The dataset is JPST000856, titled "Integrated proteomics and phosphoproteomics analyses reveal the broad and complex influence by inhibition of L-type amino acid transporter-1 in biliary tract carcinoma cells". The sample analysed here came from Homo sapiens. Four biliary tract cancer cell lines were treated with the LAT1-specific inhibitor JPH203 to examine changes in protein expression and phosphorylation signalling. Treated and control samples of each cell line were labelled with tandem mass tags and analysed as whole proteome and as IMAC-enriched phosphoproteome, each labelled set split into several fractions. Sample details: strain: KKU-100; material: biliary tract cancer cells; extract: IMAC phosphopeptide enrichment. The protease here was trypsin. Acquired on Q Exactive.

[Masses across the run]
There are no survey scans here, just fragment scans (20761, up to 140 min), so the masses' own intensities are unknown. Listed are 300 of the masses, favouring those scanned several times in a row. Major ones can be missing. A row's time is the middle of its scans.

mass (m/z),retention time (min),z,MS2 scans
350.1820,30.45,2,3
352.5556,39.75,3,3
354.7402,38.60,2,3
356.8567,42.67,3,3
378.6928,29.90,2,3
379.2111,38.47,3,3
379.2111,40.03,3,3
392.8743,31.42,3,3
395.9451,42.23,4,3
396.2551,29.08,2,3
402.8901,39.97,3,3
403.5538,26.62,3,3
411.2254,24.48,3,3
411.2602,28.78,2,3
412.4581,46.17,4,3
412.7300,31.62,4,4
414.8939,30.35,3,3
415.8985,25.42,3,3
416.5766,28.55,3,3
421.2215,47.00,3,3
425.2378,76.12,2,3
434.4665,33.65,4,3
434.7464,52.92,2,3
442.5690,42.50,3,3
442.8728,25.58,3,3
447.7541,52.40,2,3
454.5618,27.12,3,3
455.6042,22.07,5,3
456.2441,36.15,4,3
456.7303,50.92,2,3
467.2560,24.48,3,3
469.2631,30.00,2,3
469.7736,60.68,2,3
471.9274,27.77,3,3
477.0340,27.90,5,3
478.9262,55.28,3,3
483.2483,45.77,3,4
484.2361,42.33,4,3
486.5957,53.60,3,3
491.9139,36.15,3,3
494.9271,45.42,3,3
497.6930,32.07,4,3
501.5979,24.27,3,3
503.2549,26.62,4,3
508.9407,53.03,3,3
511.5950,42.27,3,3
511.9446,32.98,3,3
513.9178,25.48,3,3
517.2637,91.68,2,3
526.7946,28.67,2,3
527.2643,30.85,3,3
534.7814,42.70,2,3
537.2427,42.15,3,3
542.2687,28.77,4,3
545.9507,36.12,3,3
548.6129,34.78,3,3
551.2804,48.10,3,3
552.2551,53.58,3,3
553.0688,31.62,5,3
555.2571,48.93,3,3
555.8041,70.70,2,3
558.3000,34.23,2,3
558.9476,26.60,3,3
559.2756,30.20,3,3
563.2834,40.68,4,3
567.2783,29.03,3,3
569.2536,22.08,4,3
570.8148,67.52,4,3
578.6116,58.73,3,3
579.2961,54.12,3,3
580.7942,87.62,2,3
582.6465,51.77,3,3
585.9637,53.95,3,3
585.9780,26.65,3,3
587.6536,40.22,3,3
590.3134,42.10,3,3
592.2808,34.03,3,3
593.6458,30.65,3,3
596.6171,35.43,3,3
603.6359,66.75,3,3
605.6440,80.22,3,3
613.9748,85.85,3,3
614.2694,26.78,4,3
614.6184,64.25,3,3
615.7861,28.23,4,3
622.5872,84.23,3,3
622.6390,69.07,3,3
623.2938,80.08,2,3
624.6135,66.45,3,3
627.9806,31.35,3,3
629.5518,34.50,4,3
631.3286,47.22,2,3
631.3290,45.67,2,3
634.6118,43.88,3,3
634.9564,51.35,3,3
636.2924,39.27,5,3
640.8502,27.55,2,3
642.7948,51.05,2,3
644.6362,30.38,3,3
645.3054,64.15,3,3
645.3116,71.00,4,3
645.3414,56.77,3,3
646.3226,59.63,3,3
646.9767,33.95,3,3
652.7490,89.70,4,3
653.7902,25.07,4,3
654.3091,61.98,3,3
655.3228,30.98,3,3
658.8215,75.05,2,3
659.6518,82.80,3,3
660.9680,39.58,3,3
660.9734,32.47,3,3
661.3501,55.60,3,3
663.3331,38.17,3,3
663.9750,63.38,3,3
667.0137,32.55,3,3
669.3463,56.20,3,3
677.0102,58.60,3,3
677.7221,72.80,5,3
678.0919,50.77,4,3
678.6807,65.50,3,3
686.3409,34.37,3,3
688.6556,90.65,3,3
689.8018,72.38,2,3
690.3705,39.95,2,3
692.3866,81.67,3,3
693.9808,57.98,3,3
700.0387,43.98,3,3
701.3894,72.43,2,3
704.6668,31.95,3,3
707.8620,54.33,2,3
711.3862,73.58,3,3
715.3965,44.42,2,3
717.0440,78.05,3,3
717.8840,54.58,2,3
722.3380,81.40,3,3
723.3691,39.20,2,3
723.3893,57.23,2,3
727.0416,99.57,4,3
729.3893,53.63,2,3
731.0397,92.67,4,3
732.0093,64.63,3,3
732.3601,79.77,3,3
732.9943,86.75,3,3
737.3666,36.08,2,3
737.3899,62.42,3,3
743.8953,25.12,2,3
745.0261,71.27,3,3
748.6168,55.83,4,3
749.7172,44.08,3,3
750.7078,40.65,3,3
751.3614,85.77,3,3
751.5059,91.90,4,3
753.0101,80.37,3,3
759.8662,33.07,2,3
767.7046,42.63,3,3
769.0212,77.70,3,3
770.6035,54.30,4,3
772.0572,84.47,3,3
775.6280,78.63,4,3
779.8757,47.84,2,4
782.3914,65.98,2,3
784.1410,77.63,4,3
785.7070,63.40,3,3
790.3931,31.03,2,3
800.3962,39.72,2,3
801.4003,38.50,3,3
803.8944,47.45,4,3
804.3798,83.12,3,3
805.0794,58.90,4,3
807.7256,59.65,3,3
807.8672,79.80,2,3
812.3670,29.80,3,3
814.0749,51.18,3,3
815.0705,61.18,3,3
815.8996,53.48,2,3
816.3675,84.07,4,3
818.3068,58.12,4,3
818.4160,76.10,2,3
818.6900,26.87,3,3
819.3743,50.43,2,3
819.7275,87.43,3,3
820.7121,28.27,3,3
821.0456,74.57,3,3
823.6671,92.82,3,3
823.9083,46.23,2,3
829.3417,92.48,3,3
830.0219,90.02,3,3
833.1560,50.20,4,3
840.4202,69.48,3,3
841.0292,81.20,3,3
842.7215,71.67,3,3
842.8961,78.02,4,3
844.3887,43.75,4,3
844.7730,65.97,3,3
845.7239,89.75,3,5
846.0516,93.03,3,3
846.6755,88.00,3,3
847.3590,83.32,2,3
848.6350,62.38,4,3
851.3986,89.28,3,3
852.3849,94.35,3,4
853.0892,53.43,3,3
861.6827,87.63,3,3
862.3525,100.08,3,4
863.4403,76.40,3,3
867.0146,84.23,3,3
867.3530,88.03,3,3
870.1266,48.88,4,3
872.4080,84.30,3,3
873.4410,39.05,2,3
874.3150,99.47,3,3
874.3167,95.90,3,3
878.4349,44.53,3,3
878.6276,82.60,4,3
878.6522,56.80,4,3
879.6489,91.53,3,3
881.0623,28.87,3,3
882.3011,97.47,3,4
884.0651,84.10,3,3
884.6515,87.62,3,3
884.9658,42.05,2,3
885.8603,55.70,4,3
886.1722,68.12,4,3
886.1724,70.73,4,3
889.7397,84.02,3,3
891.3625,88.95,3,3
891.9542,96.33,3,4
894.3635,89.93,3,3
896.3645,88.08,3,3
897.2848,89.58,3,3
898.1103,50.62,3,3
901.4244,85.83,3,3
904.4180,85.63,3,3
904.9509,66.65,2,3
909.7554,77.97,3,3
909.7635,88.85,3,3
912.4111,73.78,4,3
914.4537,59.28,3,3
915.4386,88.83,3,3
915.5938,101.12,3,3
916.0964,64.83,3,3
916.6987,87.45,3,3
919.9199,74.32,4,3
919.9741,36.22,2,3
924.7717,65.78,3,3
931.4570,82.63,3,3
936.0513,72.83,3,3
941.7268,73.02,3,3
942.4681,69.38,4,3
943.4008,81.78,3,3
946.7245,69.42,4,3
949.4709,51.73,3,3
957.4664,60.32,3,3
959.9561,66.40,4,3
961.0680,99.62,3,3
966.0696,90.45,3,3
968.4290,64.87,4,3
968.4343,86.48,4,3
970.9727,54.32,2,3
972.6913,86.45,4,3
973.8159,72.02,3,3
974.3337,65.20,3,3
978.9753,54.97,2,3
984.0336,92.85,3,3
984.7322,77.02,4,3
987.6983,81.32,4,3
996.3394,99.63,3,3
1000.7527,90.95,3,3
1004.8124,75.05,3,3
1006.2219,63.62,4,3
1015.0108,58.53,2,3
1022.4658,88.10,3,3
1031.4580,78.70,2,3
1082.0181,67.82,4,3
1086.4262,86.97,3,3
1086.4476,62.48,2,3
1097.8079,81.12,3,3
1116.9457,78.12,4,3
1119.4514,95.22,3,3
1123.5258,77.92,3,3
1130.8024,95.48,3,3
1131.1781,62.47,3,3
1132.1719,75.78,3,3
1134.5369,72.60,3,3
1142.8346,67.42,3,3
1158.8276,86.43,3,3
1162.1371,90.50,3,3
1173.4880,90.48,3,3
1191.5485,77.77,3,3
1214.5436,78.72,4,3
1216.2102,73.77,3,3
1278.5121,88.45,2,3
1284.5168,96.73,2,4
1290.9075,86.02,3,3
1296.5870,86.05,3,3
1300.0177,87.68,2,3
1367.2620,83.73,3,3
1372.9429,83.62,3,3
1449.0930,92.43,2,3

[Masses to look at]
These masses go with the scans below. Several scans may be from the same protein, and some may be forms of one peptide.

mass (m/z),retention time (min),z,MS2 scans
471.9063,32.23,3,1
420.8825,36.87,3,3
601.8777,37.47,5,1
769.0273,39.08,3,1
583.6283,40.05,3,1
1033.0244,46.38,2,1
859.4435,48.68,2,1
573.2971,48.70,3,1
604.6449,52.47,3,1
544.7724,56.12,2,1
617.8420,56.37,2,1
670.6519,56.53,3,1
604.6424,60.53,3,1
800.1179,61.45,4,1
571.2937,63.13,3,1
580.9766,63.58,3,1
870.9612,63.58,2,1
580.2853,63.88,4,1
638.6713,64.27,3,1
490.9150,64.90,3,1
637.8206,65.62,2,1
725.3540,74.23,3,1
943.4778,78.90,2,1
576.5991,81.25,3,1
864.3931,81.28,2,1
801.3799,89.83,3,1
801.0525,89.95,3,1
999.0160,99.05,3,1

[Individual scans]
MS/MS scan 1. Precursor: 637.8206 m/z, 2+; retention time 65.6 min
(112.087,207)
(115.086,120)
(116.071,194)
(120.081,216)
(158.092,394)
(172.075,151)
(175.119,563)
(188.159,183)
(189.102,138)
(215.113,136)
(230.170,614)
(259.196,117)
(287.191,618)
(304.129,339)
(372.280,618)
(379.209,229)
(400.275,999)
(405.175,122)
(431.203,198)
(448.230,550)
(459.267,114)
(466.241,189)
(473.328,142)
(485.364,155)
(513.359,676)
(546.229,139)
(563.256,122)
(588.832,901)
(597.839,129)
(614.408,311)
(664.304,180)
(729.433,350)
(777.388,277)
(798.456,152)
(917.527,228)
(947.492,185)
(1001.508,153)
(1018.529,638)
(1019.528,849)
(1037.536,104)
Leading candidate: [TMT6plex]-GIITDS[Phospho]FGR [possible, 50%]; else [TMT6plex]-GILTDS[Phospho]FGR [possible, 50%]
Leucine and isoleucine cannot be told apart here.
Protein: Cerebral cavernous malformations 2 protein-like (CCM2L, Q9NUG4) (or a close relative)
Peak identities (top candidate):
112.087 imm(R-NH3)
120.081 imm(F)
158.092 y1-NH3
175.119 y1
215.113 y2-NH3
230.170 whole tag
259.196 a1
287.191 b1
372.280 a2
379.209 y3
400.275 b2
448.230 y4-H3PO4
485.364 a3
513.359 b3
563.256 y5-H3PO4
588.832 parent-H3PO4^2+
614.408 b4
664.304 y6-H3PO4
729.433 b5
777.388 y7-H3PO4
798.456 b6-H3PO4

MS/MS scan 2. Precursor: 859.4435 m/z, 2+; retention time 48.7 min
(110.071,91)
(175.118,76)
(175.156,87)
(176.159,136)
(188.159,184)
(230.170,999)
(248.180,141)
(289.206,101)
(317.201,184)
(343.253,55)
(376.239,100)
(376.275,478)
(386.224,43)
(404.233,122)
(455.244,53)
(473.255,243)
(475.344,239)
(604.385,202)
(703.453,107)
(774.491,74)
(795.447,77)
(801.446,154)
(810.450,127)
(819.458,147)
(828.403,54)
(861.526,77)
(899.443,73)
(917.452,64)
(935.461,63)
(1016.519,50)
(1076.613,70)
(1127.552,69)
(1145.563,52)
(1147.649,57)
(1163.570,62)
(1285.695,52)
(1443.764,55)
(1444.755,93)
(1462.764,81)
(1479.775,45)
Leading candidate: [TMT6plex]-SSS[Phospho]AGGTSAVEVK[TMT6plex] [probable, 95%]
Protein: DNA-binding protein RFX7 (RFX7, Q2KHR2)
Peak identities:
230.170 whole tag
289.206 a1
317.201 b1
376.239 a2
376.275 y1
386.224 b2-H2O
404.233 b2
473.255 b3-H3PO4
475.344 y2
604.385 y3
703.453 y4
774.491 y5
810.450 parent-H3PO4^2+
861.526 y6
917.452 b9-H3PO4
1016.519 b10-H3PO4
1076.613 y9
1145.563 b11-H3PO4
1147.649 y10

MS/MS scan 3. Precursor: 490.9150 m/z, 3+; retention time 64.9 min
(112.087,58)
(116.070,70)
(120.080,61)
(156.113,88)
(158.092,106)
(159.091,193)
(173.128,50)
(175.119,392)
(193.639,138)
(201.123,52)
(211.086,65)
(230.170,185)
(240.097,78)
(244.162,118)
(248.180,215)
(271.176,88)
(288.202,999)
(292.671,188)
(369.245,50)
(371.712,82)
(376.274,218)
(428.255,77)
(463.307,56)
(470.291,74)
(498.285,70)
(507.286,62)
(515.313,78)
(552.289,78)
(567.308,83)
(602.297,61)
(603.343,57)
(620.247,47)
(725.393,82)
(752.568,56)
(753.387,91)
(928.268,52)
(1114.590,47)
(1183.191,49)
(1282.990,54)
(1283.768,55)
Leading candidate: [TMT6plex]-RES[Phospho]WISDIR [confident, 99%]
Protein: Coronin-7 (CORO7, P57737)
Peak identities:
112.087 imm(R-NH3)
158.092 y1-NH3
159.091 imm(W)
173.128 int(IS-CO)
175.119 y1
193.639 b1^2+
201.123 int(IS)
230.170 whole tag
271.176 y2-NH3
288.202 y2
292.671 b3-H3PO4^2+
498.285 b2-NH3
515.313 b2
603.343 y5

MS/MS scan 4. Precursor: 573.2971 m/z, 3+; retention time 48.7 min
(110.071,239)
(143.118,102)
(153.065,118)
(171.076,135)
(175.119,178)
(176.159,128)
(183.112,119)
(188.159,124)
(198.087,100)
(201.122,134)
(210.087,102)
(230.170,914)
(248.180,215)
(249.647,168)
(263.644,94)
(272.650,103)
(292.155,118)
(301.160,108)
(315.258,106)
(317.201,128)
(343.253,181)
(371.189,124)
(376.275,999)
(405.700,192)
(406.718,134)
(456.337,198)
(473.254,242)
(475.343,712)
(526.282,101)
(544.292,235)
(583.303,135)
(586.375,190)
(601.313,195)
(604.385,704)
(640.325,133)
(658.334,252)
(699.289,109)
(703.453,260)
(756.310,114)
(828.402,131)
Same neutral mass as scan 2, at another charge and at about the same time. Shared peaks include scan 2's b1, y1, y2, y3 and y4.
Leading candidate: [TMT6plex]-SSS[Phospho]AGGTSAVEVK[TMT6plex] [possible, 55%]; else [TMT6plex]-SS[Phospho]SAGGTSAVEVK[TMT6plex] [possible, 40%]
The site of the modification is ambiguous.
Protein: DNA-binding protein RFX7 (RFX7, Q2KHR2)
Peak identities (top candidate):
230.170 whole tag
317.201 b1
376.275 y1
473.254 b3-H3PO4
475.343 y2
544.292 b4-H3PO4
586.375 y3-H2O
601.313 b5-H3PO4
604.385 y3
658.334 b6-H3PO4
699.289 b5
703.453 y4
756.310 b6

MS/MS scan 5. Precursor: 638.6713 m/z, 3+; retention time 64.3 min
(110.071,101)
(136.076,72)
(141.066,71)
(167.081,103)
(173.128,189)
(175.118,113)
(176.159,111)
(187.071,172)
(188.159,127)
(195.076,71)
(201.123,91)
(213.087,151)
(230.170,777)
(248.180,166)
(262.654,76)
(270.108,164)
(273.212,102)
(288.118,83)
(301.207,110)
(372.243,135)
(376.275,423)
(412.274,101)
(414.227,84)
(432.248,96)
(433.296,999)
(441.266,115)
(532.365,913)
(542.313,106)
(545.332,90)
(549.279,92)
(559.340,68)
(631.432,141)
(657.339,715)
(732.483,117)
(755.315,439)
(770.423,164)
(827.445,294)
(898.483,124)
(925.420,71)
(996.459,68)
Leading candidate: [TMT6plex]-AAS[Phospho]TDLGAGETVVGK[TMT6plex] [likely, 80%]; else [TMT6plex]-AAST[Phospho]DLGAGETVVGK[TMT6plex] [unlikely, 15%]
The site of the modification is ambiguous.
Protein: R3H domain-containing protein 1 (R3HDM1, Q15032)
Peak identities (top candidate):
173.128 int(TV-CO)
187.071 int(GE)
201.123 int(TV)
230.170 whole tag
270.108 int(GET-H2O)
273.212 a1
288.118 int(GET)
301.207 b1
372.243 b2
376.275 y1
433.296 y2
441.266 b3-H3PO4
532.365 y3
542.313 b4-H3PO4
631.432 y4
657.339 b5-H3PO4
732.483 y5
755.315 b5
770.423 b6-H3PO4
827.445 b7-H3PO4
898.483 b8-H3PO4
925.420 b7
996.459 b8

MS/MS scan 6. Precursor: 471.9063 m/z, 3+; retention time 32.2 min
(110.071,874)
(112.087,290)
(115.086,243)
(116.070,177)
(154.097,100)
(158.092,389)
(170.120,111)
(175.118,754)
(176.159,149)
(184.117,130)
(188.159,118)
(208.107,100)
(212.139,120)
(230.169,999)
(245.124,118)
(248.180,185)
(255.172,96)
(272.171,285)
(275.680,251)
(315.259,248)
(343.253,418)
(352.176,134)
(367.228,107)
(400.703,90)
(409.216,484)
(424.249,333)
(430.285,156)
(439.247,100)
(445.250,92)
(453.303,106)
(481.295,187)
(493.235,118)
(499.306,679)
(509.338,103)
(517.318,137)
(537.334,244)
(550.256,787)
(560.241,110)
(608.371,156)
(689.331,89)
Leading candidate: unassigned

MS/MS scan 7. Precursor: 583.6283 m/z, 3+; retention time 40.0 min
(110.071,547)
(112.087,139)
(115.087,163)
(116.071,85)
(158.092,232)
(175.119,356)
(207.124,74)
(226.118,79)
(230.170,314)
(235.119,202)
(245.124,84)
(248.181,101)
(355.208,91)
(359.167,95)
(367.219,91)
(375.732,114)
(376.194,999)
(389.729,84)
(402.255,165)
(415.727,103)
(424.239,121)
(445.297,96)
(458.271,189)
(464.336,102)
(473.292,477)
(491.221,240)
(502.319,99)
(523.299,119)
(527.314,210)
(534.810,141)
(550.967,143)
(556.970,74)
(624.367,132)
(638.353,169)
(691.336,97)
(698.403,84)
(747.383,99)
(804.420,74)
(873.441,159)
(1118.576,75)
Leading candidate: [TMT6plex]-GTRPHS[Phospho]LSLNGGSR selected as M+1 [possible, 50%]
Protein: Protein ENTREP3 (ENTREP3, P81408), if the peptide is right
Peak identities:
110.071 imm(H)
112.087 imm(R-NH3)
158.092 y1-NH3
175.119 y1
207.124 int(PH-CO)
230.170 whole tag
235.119 int(PH)
245.124 y2-NH3
355.208 int(TRP)
359.167 y4-NH3
376.194 y4
389.729 b5^2+
424.239 b6-H3PO4^2+
527.314 b3-NH3
624.367 b4-NH3

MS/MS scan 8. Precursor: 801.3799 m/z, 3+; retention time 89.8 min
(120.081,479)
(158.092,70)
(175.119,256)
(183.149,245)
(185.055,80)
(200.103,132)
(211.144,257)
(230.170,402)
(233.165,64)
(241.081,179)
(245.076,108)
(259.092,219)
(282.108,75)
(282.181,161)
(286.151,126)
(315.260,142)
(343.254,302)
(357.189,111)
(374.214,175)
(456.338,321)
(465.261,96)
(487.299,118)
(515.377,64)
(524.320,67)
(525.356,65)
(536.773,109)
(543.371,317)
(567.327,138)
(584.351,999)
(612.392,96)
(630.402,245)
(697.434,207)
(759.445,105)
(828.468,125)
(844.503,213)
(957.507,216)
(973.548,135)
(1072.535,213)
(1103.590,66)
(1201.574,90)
Leading candidate: [TMT6plex]-LLSSES[Phospho]EDEEEFIPLAQR selected as M+1 [confident, 99%]
Protein: Structure-specific endonuclease subunit EME1 (EME1, Q96AY2)
Peak identities:
120.081 imm(F)
158.092 y1-NH3
175.119 y1
183.149 int(IP-CO)
200.103 int(AQ)
211.144 int(IP)
230.170 whole tag
241.081 int(EE-H2O)
245.076 int(ED)
259.092 int(EE)
282.181 int(PLA)
286.151 y2-NH3
315.260 a1
343.254 b1
357.189 y3-NH3
374.214 y3
456.338 b2
487.299 y4
515.377 a3
525.356 b3-H2O
543.371 b3
567.327 y5-NH3
584.351 y5
612.392 b4-H2O
630.402 b4
697.434 y6
759.445 b5
828.468 b6-H3PO4
844.503 y7
957.507 b7-H3PO4
973.548 y8
1072.535 b8-H3PO4
1201.574 b9-H3PO4

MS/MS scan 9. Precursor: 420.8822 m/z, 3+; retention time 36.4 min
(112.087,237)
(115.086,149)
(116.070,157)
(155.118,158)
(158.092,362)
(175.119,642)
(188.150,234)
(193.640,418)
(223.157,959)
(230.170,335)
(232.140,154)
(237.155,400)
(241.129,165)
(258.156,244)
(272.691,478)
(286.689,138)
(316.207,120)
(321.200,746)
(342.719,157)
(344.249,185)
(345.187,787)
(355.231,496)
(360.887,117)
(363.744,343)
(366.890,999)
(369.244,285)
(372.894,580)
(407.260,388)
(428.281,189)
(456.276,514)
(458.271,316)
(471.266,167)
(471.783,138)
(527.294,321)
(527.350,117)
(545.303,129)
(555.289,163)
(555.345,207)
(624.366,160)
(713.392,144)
Leading candidate: [TMT6plex]-RSVS[Phospho]LSM[Oxidation]R [confident, 98%]
Protein: BCL2/adenovirus E1B 19 kDa protein-interacting protein 3-like (BNIP3L, O60238)
Peak identities:
112.087 imm(R-NH3)
158.092 y1-NH3
175.119 y1
193.640 b1^2+
230.170 whole tag
237.155 b2^2+
258.156 y2-CH4SO
286.689 b3^2+
321.200 b4-H3PO4^2+
345.187 y3-CH4SO
456.276 b2-NH3
458.271 y4-CH4SO
555.345 b3-NH3

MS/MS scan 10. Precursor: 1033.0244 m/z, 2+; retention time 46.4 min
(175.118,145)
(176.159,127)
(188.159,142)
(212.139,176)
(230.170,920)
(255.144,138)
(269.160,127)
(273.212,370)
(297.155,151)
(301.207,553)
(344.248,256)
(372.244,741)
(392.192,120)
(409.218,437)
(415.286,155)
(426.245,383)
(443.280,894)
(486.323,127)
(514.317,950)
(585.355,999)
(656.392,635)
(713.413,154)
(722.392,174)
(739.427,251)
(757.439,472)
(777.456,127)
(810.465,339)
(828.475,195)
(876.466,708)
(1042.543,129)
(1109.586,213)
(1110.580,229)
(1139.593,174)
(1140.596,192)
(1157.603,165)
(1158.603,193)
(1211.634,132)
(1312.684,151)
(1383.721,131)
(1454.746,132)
Leading candidate: [TMT6plex]-AAAAAATAPPS[Phospho]PGPAQPGPR [confident, 99%]
Protein: Sterile alpha motif domain-containing protein 1 (SAMD1, Q6SPF0)
Peak identities:
175.118 y1
230.170 whole tag
255.144 y2-NH3
273.212 a1
297.155 int(PAQ)
301.207 b1
344.248 a2
372.244 b2
409.218 y4-NH3
415.286 a3
426.245 y4
443.280 b3
486.323 a4
514.317 b4
585.355 b5
656.392 b6
722.392 y7
739.427 b7-H2O
757.439 b7
810.465 b8-H2O
828.475 b8
876.466 y9
1042.543 y11-H3PO4
1139.593 y12-H3PO4
1140.596 y12-H3PO4 M+1

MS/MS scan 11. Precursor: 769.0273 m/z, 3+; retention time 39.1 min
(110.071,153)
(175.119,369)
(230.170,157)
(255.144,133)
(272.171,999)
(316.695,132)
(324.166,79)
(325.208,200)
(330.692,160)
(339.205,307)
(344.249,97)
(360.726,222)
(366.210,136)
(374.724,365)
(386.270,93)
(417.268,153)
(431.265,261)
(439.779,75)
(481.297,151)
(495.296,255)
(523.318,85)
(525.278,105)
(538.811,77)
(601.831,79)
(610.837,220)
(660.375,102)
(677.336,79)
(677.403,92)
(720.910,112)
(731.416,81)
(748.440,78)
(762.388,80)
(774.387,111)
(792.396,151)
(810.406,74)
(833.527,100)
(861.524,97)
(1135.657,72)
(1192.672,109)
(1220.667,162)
Leading candidate: [TMT6plex]-RGPHALQSSGPPST[Phospho]PSS[Phospho]PR [possible, 50%]; else [TMT6plex]-RGPHALQSSGPPS[Phospho]TPSS[Phospho]PR [unlikely, 20%]; else [TMT6plex]-RGPHALQSS[Phospho]GPPSTPSS[Phospho]PR [unlikely, 15%]
The site of the modification is ambiguous.
Protein: Transcription factor HIVEP2 (HIVEP2, P31629)
Peak identities (top candidate):
110.071 imm(H)
175.119 y1
230.170 whole tag
255.144 y2-NH3
272.171 y2
330.692 b4-NH3^2+
339.205 b4^2+
366.210 b5-NH3^2+
374.724 b5^2+
386.270 b1
431.265 b6^2+
495.296 b7^2+
523.318 b3-NH3
525.278 y5-H3PO4
538.811 b8^2+
601.831 b10-H2O^2+
610.837 b10^2+
660.375 b4-NH3
677.403 b4
731.416 b5-NH3
748.440 b5
833.527 a6
861.524 b6
1192.672 a10
1220.667 b10

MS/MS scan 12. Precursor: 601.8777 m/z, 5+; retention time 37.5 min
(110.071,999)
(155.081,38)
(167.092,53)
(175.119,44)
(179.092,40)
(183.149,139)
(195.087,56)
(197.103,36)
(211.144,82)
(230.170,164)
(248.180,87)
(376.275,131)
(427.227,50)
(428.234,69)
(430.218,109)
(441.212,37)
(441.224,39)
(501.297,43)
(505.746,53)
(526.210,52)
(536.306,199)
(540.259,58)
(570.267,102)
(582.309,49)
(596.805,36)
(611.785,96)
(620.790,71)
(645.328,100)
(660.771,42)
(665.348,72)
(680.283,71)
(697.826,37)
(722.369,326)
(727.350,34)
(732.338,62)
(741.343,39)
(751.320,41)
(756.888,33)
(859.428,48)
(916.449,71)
Leading candidate: [TMT6plex]-RDSSS[Phospho]HEETPGSHPLYGHGEC[Carbamidomethyl]K[TMT6plex] [possible, 40%]; else [TMT6plex]-RDSS[Phospho]SHEETPGSHPLYGHGEC[Carbamidomethyl]K[TMT6plex] [unlikely, 35%]; else [TMT6plex]-RDS[Phospho]SSHEETPGSHPLYGHGEC[Carbamidomethyl]K[TMT6plex] [unlikely, 25%]
The site of the modification is ambiguous.
Protein: Forkhead box protein P4 (FOXP4, Q8IVH2)
Peak identities (top candidate):
110.071 imm(H)
155.081 int(PG)
167.092 int(GH-CO)
183.149 int(PL-CO)
195.087 int(GH)
211.144 int(PL)
230.170 whole tag
376.275 y1
430.218 y5^2+
441.224 b6-H3PO4^2+
501.297 b2
505.746 b7-H3PO4^2+
536.306 y2
540.259 y7^2+
570.267 b8-H3PO4^2+
596.805 y8^2+
620.790 b9-H3PO4^2+
645.328 y9^2+
660.771 b9-H2O^2+
665.348 y3
697.826 b11-H3PO4^2+
722.369 y4
741.343 b12-H3PO4^2+
859.428 y5
916.449 y6

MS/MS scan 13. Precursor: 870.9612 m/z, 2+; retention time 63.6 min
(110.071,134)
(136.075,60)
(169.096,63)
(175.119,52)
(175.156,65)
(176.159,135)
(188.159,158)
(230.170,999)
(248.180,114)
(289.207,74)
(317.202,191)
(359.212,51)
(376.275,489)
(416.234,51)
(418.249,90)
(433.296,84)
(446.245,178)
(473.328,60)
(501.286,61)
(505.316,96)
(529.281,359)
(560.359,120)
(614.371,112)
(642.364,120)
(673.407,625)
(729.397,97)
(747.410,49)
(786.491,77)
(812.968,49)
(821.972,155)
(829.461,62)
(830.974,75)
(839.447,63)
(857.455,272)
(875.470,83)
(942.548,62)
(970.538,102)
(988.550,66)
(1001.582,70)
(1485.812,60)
Leading candidate: [TMT6plex]-SET[Phospho]LSQLPAEK[TMT6plex] [confident, 99%]
Protein: Transcription factor HIVEP2 (HIVEP2, P31629)
Peak identities:
169.096 int(PA)
230.170 whole tag
289.207 a1
317.202 b1
376.275 y1
418.249 a2
446.245 b2
505.316 y2
529.281 b3-H3PO4
642.364 b4-H3PO4
673.407 y4
729.397 b5-H3PO4
786.491 y5
821.972 parent-H3PO4^2+
857.455 b6-H3PO4
970.538 b7-H3PO4
1001.582 y7

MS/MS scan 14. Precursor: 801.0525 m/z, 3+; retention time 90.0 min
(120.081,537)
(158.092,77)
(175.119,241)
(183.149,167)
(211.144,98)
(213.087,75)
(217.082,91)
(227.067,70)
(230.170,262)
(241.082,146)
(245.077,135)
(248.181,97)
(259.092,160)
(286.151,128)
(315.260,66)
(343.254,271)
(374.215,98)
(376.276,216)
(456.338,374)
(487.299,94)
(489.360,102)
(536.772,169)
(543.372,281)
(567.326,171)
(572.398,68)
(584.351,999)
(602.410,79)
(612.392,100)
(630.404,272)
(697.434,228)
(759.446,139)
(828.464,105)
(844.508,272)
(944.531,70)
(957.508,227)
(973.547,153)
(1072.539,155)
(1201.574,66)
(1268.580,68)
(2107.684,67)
Leading candidate: [TMT6plex]-LLSSES[Phospho]EDEEEFIPLAQR [confident, 99%]
Protein: Structure-specific endonuclease subunit EME1 (EME1, Q96AY2)
Peak identities:
120.081 imm(F)
158.092 y1-NH3
175.119 y1
183.149 int(IP-CO)
211.144 int(IP)
217.082 int(SE)
227.067 int(ED-H2O)
230.170 whole tag
241.082 int(EE-H2O)
245.077 int(ED)
259.092 int(EE)
286.151 y2-NH3
315.260 a1
343.254 b1
374.215 y3
456.338 b2
487.299 y4
543.372 b3
567.326 y5-NH3
584.351 y5
602.410 a4
612.392 b4-H2O
630.404 b4
697.434 y6
759.446 b5
828.464 b6-H3PO4
844.508 y7
957.508 b7-H3PO4
973.547 y8
1072.539 b8-H3PO4
1201.574 b9-H3PO4

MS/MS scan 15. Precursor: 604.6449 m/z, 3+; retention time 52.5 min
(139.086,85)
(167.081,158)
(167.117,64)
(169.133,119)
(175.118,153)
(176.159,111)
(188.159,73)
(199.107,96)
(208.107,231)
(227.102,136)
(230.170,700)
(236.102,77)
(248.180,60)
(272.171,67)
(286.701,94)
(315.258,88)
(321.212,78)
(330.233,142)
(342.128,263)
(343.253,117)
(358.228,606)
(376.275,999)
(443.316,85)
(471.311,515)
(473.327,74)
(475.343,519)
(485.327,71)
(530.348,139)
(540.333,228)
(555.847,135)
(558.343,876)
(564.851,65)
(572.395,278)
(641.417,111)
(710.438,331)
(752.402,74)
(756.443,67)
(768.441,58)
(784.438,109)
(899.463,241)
Leading candidate: [TMT6plex]-QLSPEDSSS[Phospho]PVK[TMT6plex] [probable, 90%]
Protein: Structure-specific endonuclease subunit EME1 (EME1, Q96AY2)
Peak identities:
199.107 int(PE-CO)
227.102 int(PE)
230.170 whole tag
286.701 y3^2+
321.212 y4-H3PO4^2+
330.233 a1
342.128 int(PED)
358.228 b1
376.275 y1
443.316 a2
471.311 b2
475.343 y2
530.348 a3
540.333 b3-H2O
558.343 b3
572.395 y3
641.417 y4-H3PO4
756.443 a5
784.438 b5
899.463 b6

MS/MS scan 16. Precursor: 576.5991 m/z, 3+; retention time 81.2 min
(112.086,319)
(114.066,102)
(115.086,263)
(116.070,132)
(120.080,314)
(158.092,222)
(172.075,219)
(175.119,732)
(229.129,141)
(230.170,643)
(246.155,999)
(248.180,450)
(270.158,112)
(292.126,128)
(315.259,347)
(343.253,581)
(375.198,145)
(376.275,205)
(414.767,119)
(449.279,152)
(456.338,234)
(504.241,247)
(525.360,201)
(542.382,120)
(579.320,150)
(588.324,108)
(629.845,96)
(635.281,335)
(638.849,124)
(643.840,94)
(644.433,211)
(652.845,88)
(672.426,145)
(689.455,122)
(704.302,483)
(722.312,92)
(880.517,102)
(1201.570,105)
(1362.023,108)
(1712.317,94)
Leading candidate: [TMT6plex]-LLS[Phospho]FRS[Phospho]MEEAR [confident, 99%]
Protein: Zinc finger ZZ-type and EF-hand domain-containing protein 1 (ZZEF1, O43149)
Peak identities:
112.086 imm(R-NH3)
120.080 imm(F)
158.092 y1-NH3
175.119 y1
229.129 y2-NH3
230.170 whole tag
246.155 y2
315.259 a1
343.253 b1
375.198 y3
414.767 b5-H3PO4^2+
456.338 b2
504.241 y4
525.360 b3-H3PO4
635.281 y5
672.426 b4-H3PO4
704.302 y6-H3PO4

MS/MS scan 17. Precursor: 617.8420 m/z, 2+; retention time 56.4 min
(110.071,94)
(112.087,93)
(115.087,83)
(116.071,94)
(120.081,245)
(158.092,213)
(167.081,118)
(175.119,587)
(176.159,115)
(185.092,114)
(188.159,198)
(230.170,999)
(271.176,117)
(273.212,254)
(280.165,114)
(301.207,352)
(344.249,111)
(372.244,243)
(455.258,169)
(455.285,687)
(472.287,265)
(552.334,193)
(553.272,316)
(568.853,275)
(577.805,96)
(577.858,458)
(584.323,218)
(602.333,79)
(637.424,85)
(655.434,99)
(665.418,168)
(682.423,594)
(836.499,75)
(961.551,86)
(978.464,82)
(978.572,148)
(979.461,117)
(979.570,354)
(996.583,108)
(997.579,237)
Leading candidate: [TMT6plex]-AAT[Phospho]PLPSLR [confident, 99%]
Protein: TSC22 domain family protein 4 (TSC22D4, Q9Y3Q8)
Peak identities:
112.087 imm(R-NH3)
158.092 y1-NH3
167.081 int(PS-H2O)
175.119 y1
185.092 int(PS)
230.170 whole tag
271.176 y2-NH3
273.212 a1
301.207 b1
344.249 a2
372.244 b2
455.258 y4-NH3
455.285 b3-H3PO4
472.287 y4
552.334 b4-H3PO4
568.853 parent-H3PO4^2+
665.418 b5-H3PO4
682.423 y6
836.499 y8-H3PO4

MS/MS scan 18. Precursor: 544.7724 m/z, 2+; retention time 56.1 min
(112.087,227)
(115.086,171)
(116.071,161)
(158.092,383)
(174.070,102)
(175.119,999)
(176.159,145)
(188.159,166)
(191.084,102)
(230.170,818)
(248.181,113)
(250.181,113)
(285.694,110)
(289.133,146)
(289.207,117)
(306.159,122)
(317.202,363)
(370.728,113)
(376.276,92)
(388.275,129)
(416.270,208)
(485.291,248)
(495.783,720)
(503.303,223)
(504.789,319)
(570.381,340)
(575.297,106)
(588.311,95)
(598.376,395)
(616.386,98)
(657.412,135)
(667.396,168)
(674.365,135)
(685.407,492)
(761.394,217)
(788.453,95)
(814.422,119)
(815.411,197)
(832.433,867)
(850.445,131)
Leading candidate: [TMT6plex]-SVSLS[Phospho]MR [confident, 98%]
Protein: BCL2/adenovirus E1B 19 kDa protein-interacting protein 3-like (BNIP3L, O60238)
Peak identities:
112.087 imm(R-NH3)
158.092 y1-NH3
175.119 y1
230.170 whole tag
289.133 y2-NH3
289.207 a1
306.159 y2
317.202 b1
388.275 a2
416.270 b2
485.291 b3-H2O
495.783 parent-H3PO4^2+
503.303 b3
575.297 y5-H3PO4
598.376 b4-H2O
616.386 b4
674.365 y6-H3PO4
685.407 b5-H3PO4

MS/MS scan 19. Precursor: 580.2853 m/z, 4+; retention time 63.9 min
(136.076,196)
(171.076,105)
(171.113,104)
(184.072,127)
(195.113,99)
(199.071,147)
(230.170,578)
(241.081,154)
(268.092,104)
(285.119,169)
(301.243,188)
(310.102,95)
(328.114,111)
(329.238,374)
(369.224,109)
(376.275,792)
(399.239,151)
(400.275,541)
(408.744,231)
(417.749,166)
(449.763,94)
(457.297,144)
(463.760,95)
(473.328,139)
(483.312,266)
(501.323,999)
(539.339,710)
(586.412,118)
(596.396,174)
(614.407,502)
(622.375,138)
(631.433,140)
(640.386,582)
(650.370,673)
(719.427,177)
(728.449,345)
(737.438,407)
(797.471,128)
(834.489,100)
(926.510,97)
Leading candidate: [TMT6plex]-VATLNS[Phospho]EEESDPPTYK[TMT6plex] [confident, 98%]
Protein: Vigilin (HDLBP, Q00341)
Peak identities:
136.076 imm(Y)
195.113 int(PP)
230.170 whole tag
301.243 a1
329.238 b1
369.224 y4^2+
376.275 y1
400.275 b2
408.744 y5-H2O^2+
417.749 y5^2+
473.328 a3
483.312 b3-H2O
501.323 b3
539.339 y2
586.412 a4
596.396 b4-H2O
614.407 b4
622.375 y3-H2O
640.386 y3
719.427 y4-H2O
728.449 b5
737.438 y4
797.471 b6-H3PO4
834.489 y5
926.510 b7-H3PO4

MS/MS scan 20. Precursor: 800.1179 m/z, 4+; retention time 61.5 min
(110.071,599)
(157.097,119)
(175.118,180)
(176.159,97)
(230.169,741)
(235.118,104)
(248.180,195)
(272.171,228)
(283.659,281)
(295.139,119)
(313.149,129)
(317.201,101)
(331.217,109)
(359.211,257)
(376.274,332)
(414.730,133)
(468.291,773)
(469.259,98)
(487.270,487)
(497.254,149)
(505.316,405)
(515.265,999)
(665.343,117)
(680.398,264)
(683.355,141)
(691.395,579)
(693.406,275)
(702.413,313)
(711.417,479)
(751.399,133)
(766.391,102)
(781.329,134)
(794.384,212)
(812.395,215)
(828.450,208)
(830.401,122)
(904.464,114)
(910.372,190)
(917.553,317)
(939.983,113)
Leading candidate: [TMT6plex]-ESS[Phospho]PAEPSQAGAYDRLS[Phospho]PHHWEK[TMT6plex] [possible, 55%]; else [TMT6plex]-ESS[Phospho]PAEPS[Phospho]QAGAYDRLSPHHWEK[TMT6plex] [unlikely, 15%]; else [TMT6plex]-ES[Phospho]SPAEPSQAGAYDRLS[Phospho]PHHWEK[TMT6plex] [unlikely, 10%]; else [TMT6plex]-ESS[Phospho]PAEPSQAGAY[Phospho]DRLSPHHWEK[TMT6plex] [unlikely, 5%]
The site of the modification is ambiguous.
Protein: Zinc finger protein 174 (ZNF174, Q15697)
Peak identities (top candidate):
110.071 imm(H)
230.169 whole tag
235.118 int(PH)
295.139 int(PSQ-H2O)
313.149 int(PSQ)
331.217 a1
359.211 b1
376.274 y1
414.730 y4^2+
505.316 y2
515.265 b3-H3PO4
683.355 b5-H3PO4
691.395 y3
781.329 b5
812.395 b6-H3PO4
828.450 y4
910.372 b6

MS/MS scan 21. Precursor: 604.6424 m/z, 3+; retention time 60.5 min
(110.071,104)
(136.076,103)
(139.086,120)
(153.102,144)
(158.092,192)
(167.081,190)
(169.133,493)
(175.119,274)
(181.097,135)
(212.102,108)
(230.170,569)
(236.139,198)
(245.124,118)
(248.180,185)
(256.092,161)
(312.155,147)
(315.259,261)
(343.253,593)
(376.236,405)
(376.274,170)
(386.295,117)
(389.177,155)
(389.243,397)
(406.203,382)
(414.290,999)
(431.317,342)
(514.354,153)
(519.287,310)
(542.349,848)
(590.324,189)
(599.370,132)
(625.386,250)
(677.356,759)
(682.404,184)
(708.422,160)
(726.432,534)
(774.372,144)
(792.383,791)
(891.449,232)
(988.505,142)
Leading candidate: [TMT6plex]-LAQTT[Phospho]PVDSALGSSR [likely, 65%]; else [TMT6plex]-LAQT[Phospho]TPVDSALGSSR [unlikely, 30%]
The site of the modification is ambiguous.
Protein: DNA-binding protein RFX7 (RFX7, Q2KHR2)
Peak identities (top candidate):
158.092 y1-NH3
175.119 y1
230.170 whole tag
245.124 y2-NH3
312.155 int(PVD)
315.259 a1
343.253 b1
386.295 a2
389.177 y4-NH3
406.203 y4
414.290 b2
514.354 a3
519.287 y5
542.349 b3
590.324 y6
625.386 b4-H2O
677.356 y7
726.432 b5-H3PO4
774.372 y8-H2O
792.383 y8
891.449 y9
988.505 y10

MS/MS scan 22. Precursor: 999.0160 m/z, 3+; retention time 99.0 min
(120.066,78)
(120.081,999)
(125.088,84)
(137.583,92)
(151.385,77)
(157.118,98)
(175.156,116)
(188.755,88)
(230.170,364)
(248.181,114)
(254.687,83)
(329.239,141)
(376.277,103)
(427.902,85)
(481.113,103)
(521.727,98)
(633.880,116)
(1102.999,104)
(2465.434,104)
Leading candidate: no reliable match

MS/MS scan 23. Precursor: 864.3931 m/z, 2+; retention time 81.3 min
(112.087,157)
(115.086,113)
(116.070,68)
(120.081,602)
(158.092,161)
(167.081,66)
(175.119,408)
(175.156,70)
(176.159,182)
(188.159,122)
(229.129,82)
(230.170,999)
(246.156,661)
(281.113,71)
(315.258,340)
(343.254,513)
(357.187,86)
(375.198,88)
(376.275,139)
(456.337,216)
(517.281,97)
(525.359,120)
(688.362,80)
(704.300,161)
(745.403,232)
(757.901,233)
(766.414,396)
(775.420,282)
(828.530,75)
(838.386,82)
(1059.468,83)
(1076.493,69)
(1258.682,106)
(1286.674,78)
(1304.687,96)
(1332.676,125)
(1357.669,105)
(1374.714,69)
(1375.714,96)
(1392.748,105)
Same neutral mass as scan 16, at another charge and at about the same time. Shared peaks include scan 16's b1, b2, y1, y2 and y3.
Leading candidate: [TMT6plex]-LLS[Phospho]FRS[Phospho]MEEAR [confident, 99%]
Protein: Zinc finger ZZ-type and EF-hand domain-containing protein 1 (ZZEF1, O43149)
Peak identities:
112.087 imm(R-NH3)
120.081 imm(F)
158.092 y1-NH3
175.119 y1
229.129 y2-NH3
230.170 whole tag
246.156 y2
315.258 a1
343.254 b1
357.187 y3-H2O
375.198 y3
456.337 b2
525.359 b3-H3PO4
704.300 y6-H3PO4
828.530 b5-H3PO4

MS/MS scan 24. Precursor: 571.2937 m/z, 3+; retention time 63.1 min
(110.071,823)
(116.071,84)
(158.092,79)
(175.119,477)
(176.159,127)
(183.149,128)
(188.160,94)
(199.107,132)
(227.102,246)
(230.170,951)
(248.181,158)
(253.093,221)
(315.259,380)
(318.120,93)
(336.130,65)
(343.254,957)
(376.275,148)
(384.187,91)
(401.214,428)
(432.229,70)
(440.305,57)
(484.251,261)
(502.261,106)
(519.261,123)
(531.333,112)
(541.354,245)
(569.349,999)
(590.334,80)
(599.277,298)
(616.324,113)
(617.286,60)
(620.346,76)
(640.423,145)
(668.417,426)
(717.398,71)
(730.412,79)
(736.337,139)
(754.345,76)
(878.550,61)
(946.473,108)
Leading candidate: [TMT6plex]-IPEVPLHDT[Phospho]PER [confident, 99%]
Protein: Structure-specific endonuclease subunit EME1 (EME1, Q96AY2)
Peak identities:
110.071 imm(H)
158.092 y1-NH3
175.119 y1
199.107 int(PE-CO)
227.102 int(PE)
230.170 whole tag
253.093 int(HD)
315.259 a1
343.254 b1
384.187 y3-NH3
401.214 y3
440.305 b2
484.251 y4-H3PO4
541.354 a3
569.349 b3
599.277 y5-H3PO4
640.423 a4
668.417 b4
736.337 y6-H3PO4
878.550 b6
946.473 y8-H3PO4

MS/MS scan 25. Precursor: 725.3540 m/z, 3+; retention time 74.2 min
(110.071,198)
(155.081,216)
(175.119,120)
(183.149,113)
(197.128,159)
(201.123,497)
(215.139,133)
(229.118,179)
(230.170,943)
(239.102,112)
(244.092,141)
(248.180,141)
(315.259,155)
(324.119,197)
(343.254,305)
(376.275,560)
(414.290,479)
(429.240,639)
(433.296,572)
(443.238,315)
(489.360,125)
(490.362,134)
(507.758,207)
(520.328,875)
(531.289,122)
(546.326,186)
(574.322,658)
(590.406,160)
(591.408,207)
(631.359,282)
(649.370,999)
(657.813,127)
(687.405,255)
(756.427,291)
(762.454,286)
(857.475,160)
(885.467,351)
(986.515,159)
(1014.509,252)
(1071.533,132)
Leading candidate: [TMT6plex]-LAC[Carbamidomethyl]LS[Phospho]EEGNEIESGK[TMT6plex] [confident, 99%]
Protein: Exosome complex exonuclease RRP44 (DIS3, Q9Y2L1)
Peak identities:
230.170 whole tag
244.092 int(NE)
315.259 a1
343.254 b1
376.275 y1
414.290 b2
433.296 y2
520.328 y3
546.326 a3
574.322 b3
631.359 y4-H2O
649.370 y4
687.405 b4
756.427 b5-H3PO4
762.454 y5
885.467 b6-H3PO4
1014.509 b7-H3PO4
1071.533 b8-H3PO4

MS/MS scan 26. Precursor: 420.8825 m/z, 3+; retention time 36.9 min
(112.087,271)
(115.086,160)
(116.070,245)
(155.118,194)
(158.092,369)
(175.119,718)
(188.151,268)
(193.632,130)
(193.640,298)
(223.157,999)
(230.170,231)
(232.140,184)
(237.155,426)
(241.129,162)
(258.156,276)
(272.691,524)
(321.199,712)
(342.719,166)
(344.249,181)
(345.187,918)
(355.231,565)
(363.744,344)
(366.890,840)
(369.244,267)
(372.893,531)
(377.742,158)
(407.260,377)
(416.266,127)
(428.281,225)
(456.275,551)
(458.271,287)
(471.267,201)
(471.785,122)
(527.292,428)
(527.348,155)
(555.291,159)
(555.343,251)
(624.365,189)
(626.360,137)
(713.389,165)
Same precursor as scan 9. Shared peaks include scan 9's b1^2+, b2^2+ and y1.
Leading candidate: [TMT6plex]-RSVS[Phospho]LSM[Oxidation]R [confident, 98%]
Protein: BCL2/adenovirus E1B 19 kDa protein-interacting protein 3-like (BNIP3L, O60238)
Peak identities:
112.087 imm(R-NH3)
158.092 y1-NH3
175.119 y1
193.640 b1^2+
230.170 whole tag
237.155 b2^2+
258.156 y2-CH4SO
321.199 b4-H3PO4^2+
345.187 y3-CH4SO
377.742 b5-H3PO4^2+
456.275 b2-NH3
458.271 y4-CH4SO
555.343 b3-NH3

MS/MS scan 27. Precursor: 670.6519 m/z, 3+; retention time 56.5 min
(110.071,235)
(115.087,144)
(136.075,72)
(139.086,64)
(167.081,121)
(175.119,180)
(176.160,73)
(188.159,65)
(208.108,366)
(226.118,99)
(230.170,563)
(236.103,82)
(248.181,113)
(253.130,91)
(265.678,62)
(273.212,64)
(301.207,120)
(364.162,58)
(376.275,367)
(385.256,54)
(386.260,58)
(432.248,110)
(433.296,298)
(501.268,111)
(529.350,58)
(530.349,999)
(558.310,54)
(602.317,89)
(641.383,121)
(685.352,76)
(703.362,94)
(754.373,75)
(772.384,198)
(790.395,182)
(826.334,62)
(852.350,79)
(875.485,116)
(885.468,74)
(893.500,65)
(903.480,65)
Leading candidate: [TMT6plex]-AMS[Phospho]TTSISS[Phospho]PQPGK[TMT6plex] [possible, 45%]; else [TMT6plex]-AMS[Phospho]TTSIS[Phospho]SPQPGK[TMT6plex] [unlikely, 15%]; else [TMT6plex]-AMST[Phospho]TSISS[Phospho]PQPGK[TMT6plex] [unlikely, 10%]; else [TMT6plex]-AMSTT[Phospho]SISS[Phospho]PQPGK[TMT6plex] [unlikely, 10%]
The site of the modification is ambiguous.
Protein: Drebrin-like protein (DBNL, Q9UJU6), if the peptide is right
Peak identities (top candidate):
226.118 int(PQ)
230.170 whole tag
265.678 y3^2+
273.212 a1
301.207 b1
376.275 y1
432.248 b2
433.296 y2
501.268 b3-H3PO4
530.349 y3
602.317 b4-H3PO4
641.383 y4-NH3
703.362 b5-H3PO4
790.395 b6-H3PO4
903.480 b7-H3PO4

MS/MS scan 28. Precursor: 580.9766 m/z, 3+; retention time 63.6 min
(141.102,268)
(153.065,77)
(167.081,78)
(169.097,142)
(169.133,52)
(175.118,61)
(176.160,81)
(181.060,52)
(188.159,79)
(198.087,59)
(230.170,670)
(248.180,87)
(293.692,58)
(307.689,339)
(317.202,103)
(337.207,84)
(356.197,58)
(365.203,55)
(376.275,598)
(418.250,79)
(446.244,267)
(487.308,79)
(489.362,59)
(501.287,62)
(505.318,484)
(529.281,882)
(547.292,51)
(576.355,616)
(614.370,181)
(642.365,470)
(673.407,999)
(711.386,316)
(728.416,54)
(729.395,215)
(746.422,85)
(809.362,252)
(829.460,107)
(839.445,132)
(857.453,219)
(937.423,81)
Same neutral mass as scan 13, in a different charge state and at about the same time. The peaks in common include that scan's b1, b2, y1, y2 and y4.
Leading candidate: [TMT6plex]-SET[Phospho]LSQLPAEK[TMT6plex] [probable, 90%]; else [TMT6plex]-SETLS[Phospho]QLPAEK[TMT6plex] [unlikely, 10%]
The site of the modification is ambiguous.
Protein: Transcription factor HIVEP2 (HIVEP2, P31629)
Peak identities (top candidate):
141.102 int(PA-CO)
169.097 int(PA)
230.170 whole tag
317.202 b1
337.207 y4^2+
376.275 y1
418.250 a2
446.244 b2
487.308 y2-H2O
505.318 y2
529.281 b3-H3PO4
576.355 y3
642.365 b4-H3PO4
673.407 y4
729.395 b5-H3PO4
809.362 b5-H2O
857.453 b6-H3PO4
937.423 b6-H2O

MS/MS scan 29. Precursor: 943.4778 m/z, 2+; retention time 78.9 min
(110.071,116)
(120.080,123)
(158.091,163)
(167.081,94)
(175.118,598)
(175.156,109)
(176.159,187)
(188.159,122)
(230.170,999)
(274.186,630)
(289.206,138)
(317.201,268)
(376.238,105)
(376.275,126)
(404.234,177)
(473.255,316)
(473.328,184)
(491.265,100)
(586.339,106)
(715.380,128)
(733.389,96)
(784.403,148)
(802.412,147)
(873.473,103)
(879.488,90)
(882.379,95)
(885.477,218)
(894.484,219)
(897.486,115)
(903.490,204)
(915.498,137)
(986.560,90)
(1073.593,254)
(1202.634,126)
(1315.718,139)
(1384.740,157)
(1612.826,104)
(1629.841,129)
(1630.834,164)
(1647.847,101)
Leading candidate: [TMT6plex]-SSS[Phospho]LESLQTAVAEVR [confident, 99%]
Protein: Partitioning defective 3 homolog B (PARD3B, Q8TEW8)
Peak identities:
158.091 y1-NH3
175.118 y1
230.170 whole tag
274.186 y2
289.206 a1
317.201 b1
376.238 a2
404.234 b2
473.255 b3-H3PO4
586.339 b4-H3PO4
715.380 b5-H3PO4
802.412 b6-H3PO4
873.473 y8
882.379 b6-H2O
894.484 parent-H3PO4^2+
915.498 b7-H3PO4
986.560 y9
1073.593 y10
1202.634 y11
1315.718 y12
1384.740 y13-H3PO4

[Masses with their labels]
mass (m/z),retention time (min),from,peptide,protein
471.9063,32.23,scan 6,not assigned,-
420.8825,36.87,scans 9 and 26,[TMT6plex]-RSVS[Phospho]LSM[Oxidation]R,BNIP3L
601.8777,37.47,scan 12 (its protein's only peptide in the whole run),[TMT6plex]-RDSSS[Phospho]HEETPGSHPLYGHGEC[Carbamidomethyl]K[TMT6plex] (site uncertain),FOXP4 (rests on one peptide)
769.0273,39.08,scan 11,[TMT6plex]-RGPHALQSSGPPST[Phospho]PSS[Phospho]PR (site uncertain),HIVEP2
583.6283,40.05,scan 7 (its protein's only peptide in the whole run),[TMT6plex]-GTRPHS[Phospho]LSLNGGSR selected as M+1 (uncertain),"ENTREP3, if the peptide is right (rests on one peptide)"
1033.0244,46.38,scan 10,[TMT6plex]-AAAAAATAPPS[Phospho]PGPAQPGPR,SAMD1
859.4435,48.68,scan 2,[TMT6plex]-SSS[Phospho]AGGTSAVEVK[TMT6plex],RFX7
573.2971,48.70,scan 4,[TMT6plex]-SSS[Phospho]AGGTSAVEVK[TMT6plex] (site uncertain),RFX7
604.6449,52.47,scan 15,[TMT6plex]-QLSPEDSSS[Phospho]PVK[TMT6plex],EME1
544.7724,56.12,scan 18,[TMT6plex]-SVSLS[Phospho]MR,BNIP3L
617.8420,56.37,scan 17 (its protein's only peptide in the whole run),[TMT6plex]-AAT[Phospho]PLPSLR,TSC22D4 (rests on one peptide)
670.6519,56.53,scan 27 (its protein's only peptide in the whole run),[TMT6plex]-AMS[Phospho]TTSISS[Phospho]PQPGK[TMT6plex] (only a guess),"DBNL, if the peptide is right (rests on one peptide)"
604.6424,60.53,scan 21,[TMT6plex]-LAQTT[Phospho]PVDSALGSSR (site uncertain),RFX7
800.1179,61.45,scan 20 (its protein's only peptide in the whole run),[TMT6plex]-ESS[Phospho]PAEPSQAGAYDRLS[Phospho]PHHWEK[TMT6plex] (site uncertain),ZNF174 (rests on one peptide)
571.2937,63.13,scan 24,[TMT6plex]-IPEVPLHDT[Phospho]PER,EME1
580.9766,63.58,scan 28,[TMT6plex]-SET[Phospho]LSQLPAEK[TMT6plex] (site uncertain),HIVEP2
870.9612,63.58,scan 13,[TMT6plex]-SET[Phospho]LSQLPAEK[TMT6plex],HIVEP2
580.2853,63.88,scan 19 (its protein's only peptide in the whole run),[TMT6plex]-VATLNS[Phospho]EEESDPPTYK[TMT6plex],HDLBP (rests on one peptide)
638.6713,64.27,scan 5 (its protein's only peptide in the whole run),[TMT6plex]-AAS[Phospho]TDLGAGETVVGK[TMT6plex] (site uncertain),R3HDM1 (rests on one peptide)
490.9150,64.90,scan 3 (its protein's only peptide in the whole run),[TMT6plex]-RES[Phospho]WISDIR,CORO7 (rests on one peptide)
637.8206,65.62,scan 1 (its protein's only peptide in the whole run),[TMT6plex]-GIITDS[Phospho]FGR (I or L uncertain),CCM2L (or a close relative) (rests on one peptide)
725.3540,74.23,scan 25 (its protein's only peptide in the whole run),[TMT6plex]-LAC[Carbamidomethyl]LS[Phospho]EEGNEIESGK[TMT6plex],DIS3 (rests on one peptide)
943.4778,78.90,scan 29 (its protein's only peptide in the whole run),[TMT6plex]-SSS[Phospho]LESLQTAVAEVR,PARD3B (rests on one peptide)
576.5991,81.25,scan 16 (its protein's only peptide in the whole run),[TMT6plex]-LLS[Phospho]FRS[Phospho]MEEAR,ZZEF1 (rests on one peptide)
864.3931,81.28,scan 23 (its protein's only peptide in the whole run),[TMT6plex]-LLS[Phospho]FRS[Phospho]MEEAR,ZZEF1 (rests on one peptide)
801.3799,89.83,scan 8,[TMT6plex]-LLSSES[Phospho]EDEEEFIPLAQR selected as M+1,EME1
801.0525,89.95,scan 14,[TMT6plex]-LLSSES[Phospho]EDEEEFIPLAQR,EME1
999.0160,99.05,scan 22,not assigned,-

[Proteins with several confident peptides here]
- Scans 2, 4 and 21: 2 peptides of DNA-binding protein RFX7 (RFX7, Q2KHR2). These scans cover residues 526-538 and 984-998 of its 1460 residues.
- Scans 8, 14, 15 and 24: 3 peptides of Structure-specific endonuclease subunit EME1 (EME1, Q96AY2). These scans cover residues 82-99, 109-120 and 142-153 of its 570 residues.
- Scans 9, 18 and 26: 2 peptides of BCL2/adenovirus E1B 19 kDa protein-interacting protein 3-like (BNIP3L, O60238). These scans cover residues 163-170 of its 219 residues.
- Scans 11, 13 and 28: 2 peptides of Transcription factor HIVEP2 (HIVEP2, P31629). These scans cover residues 924-934 and 2285-2303 of its 2446 residues.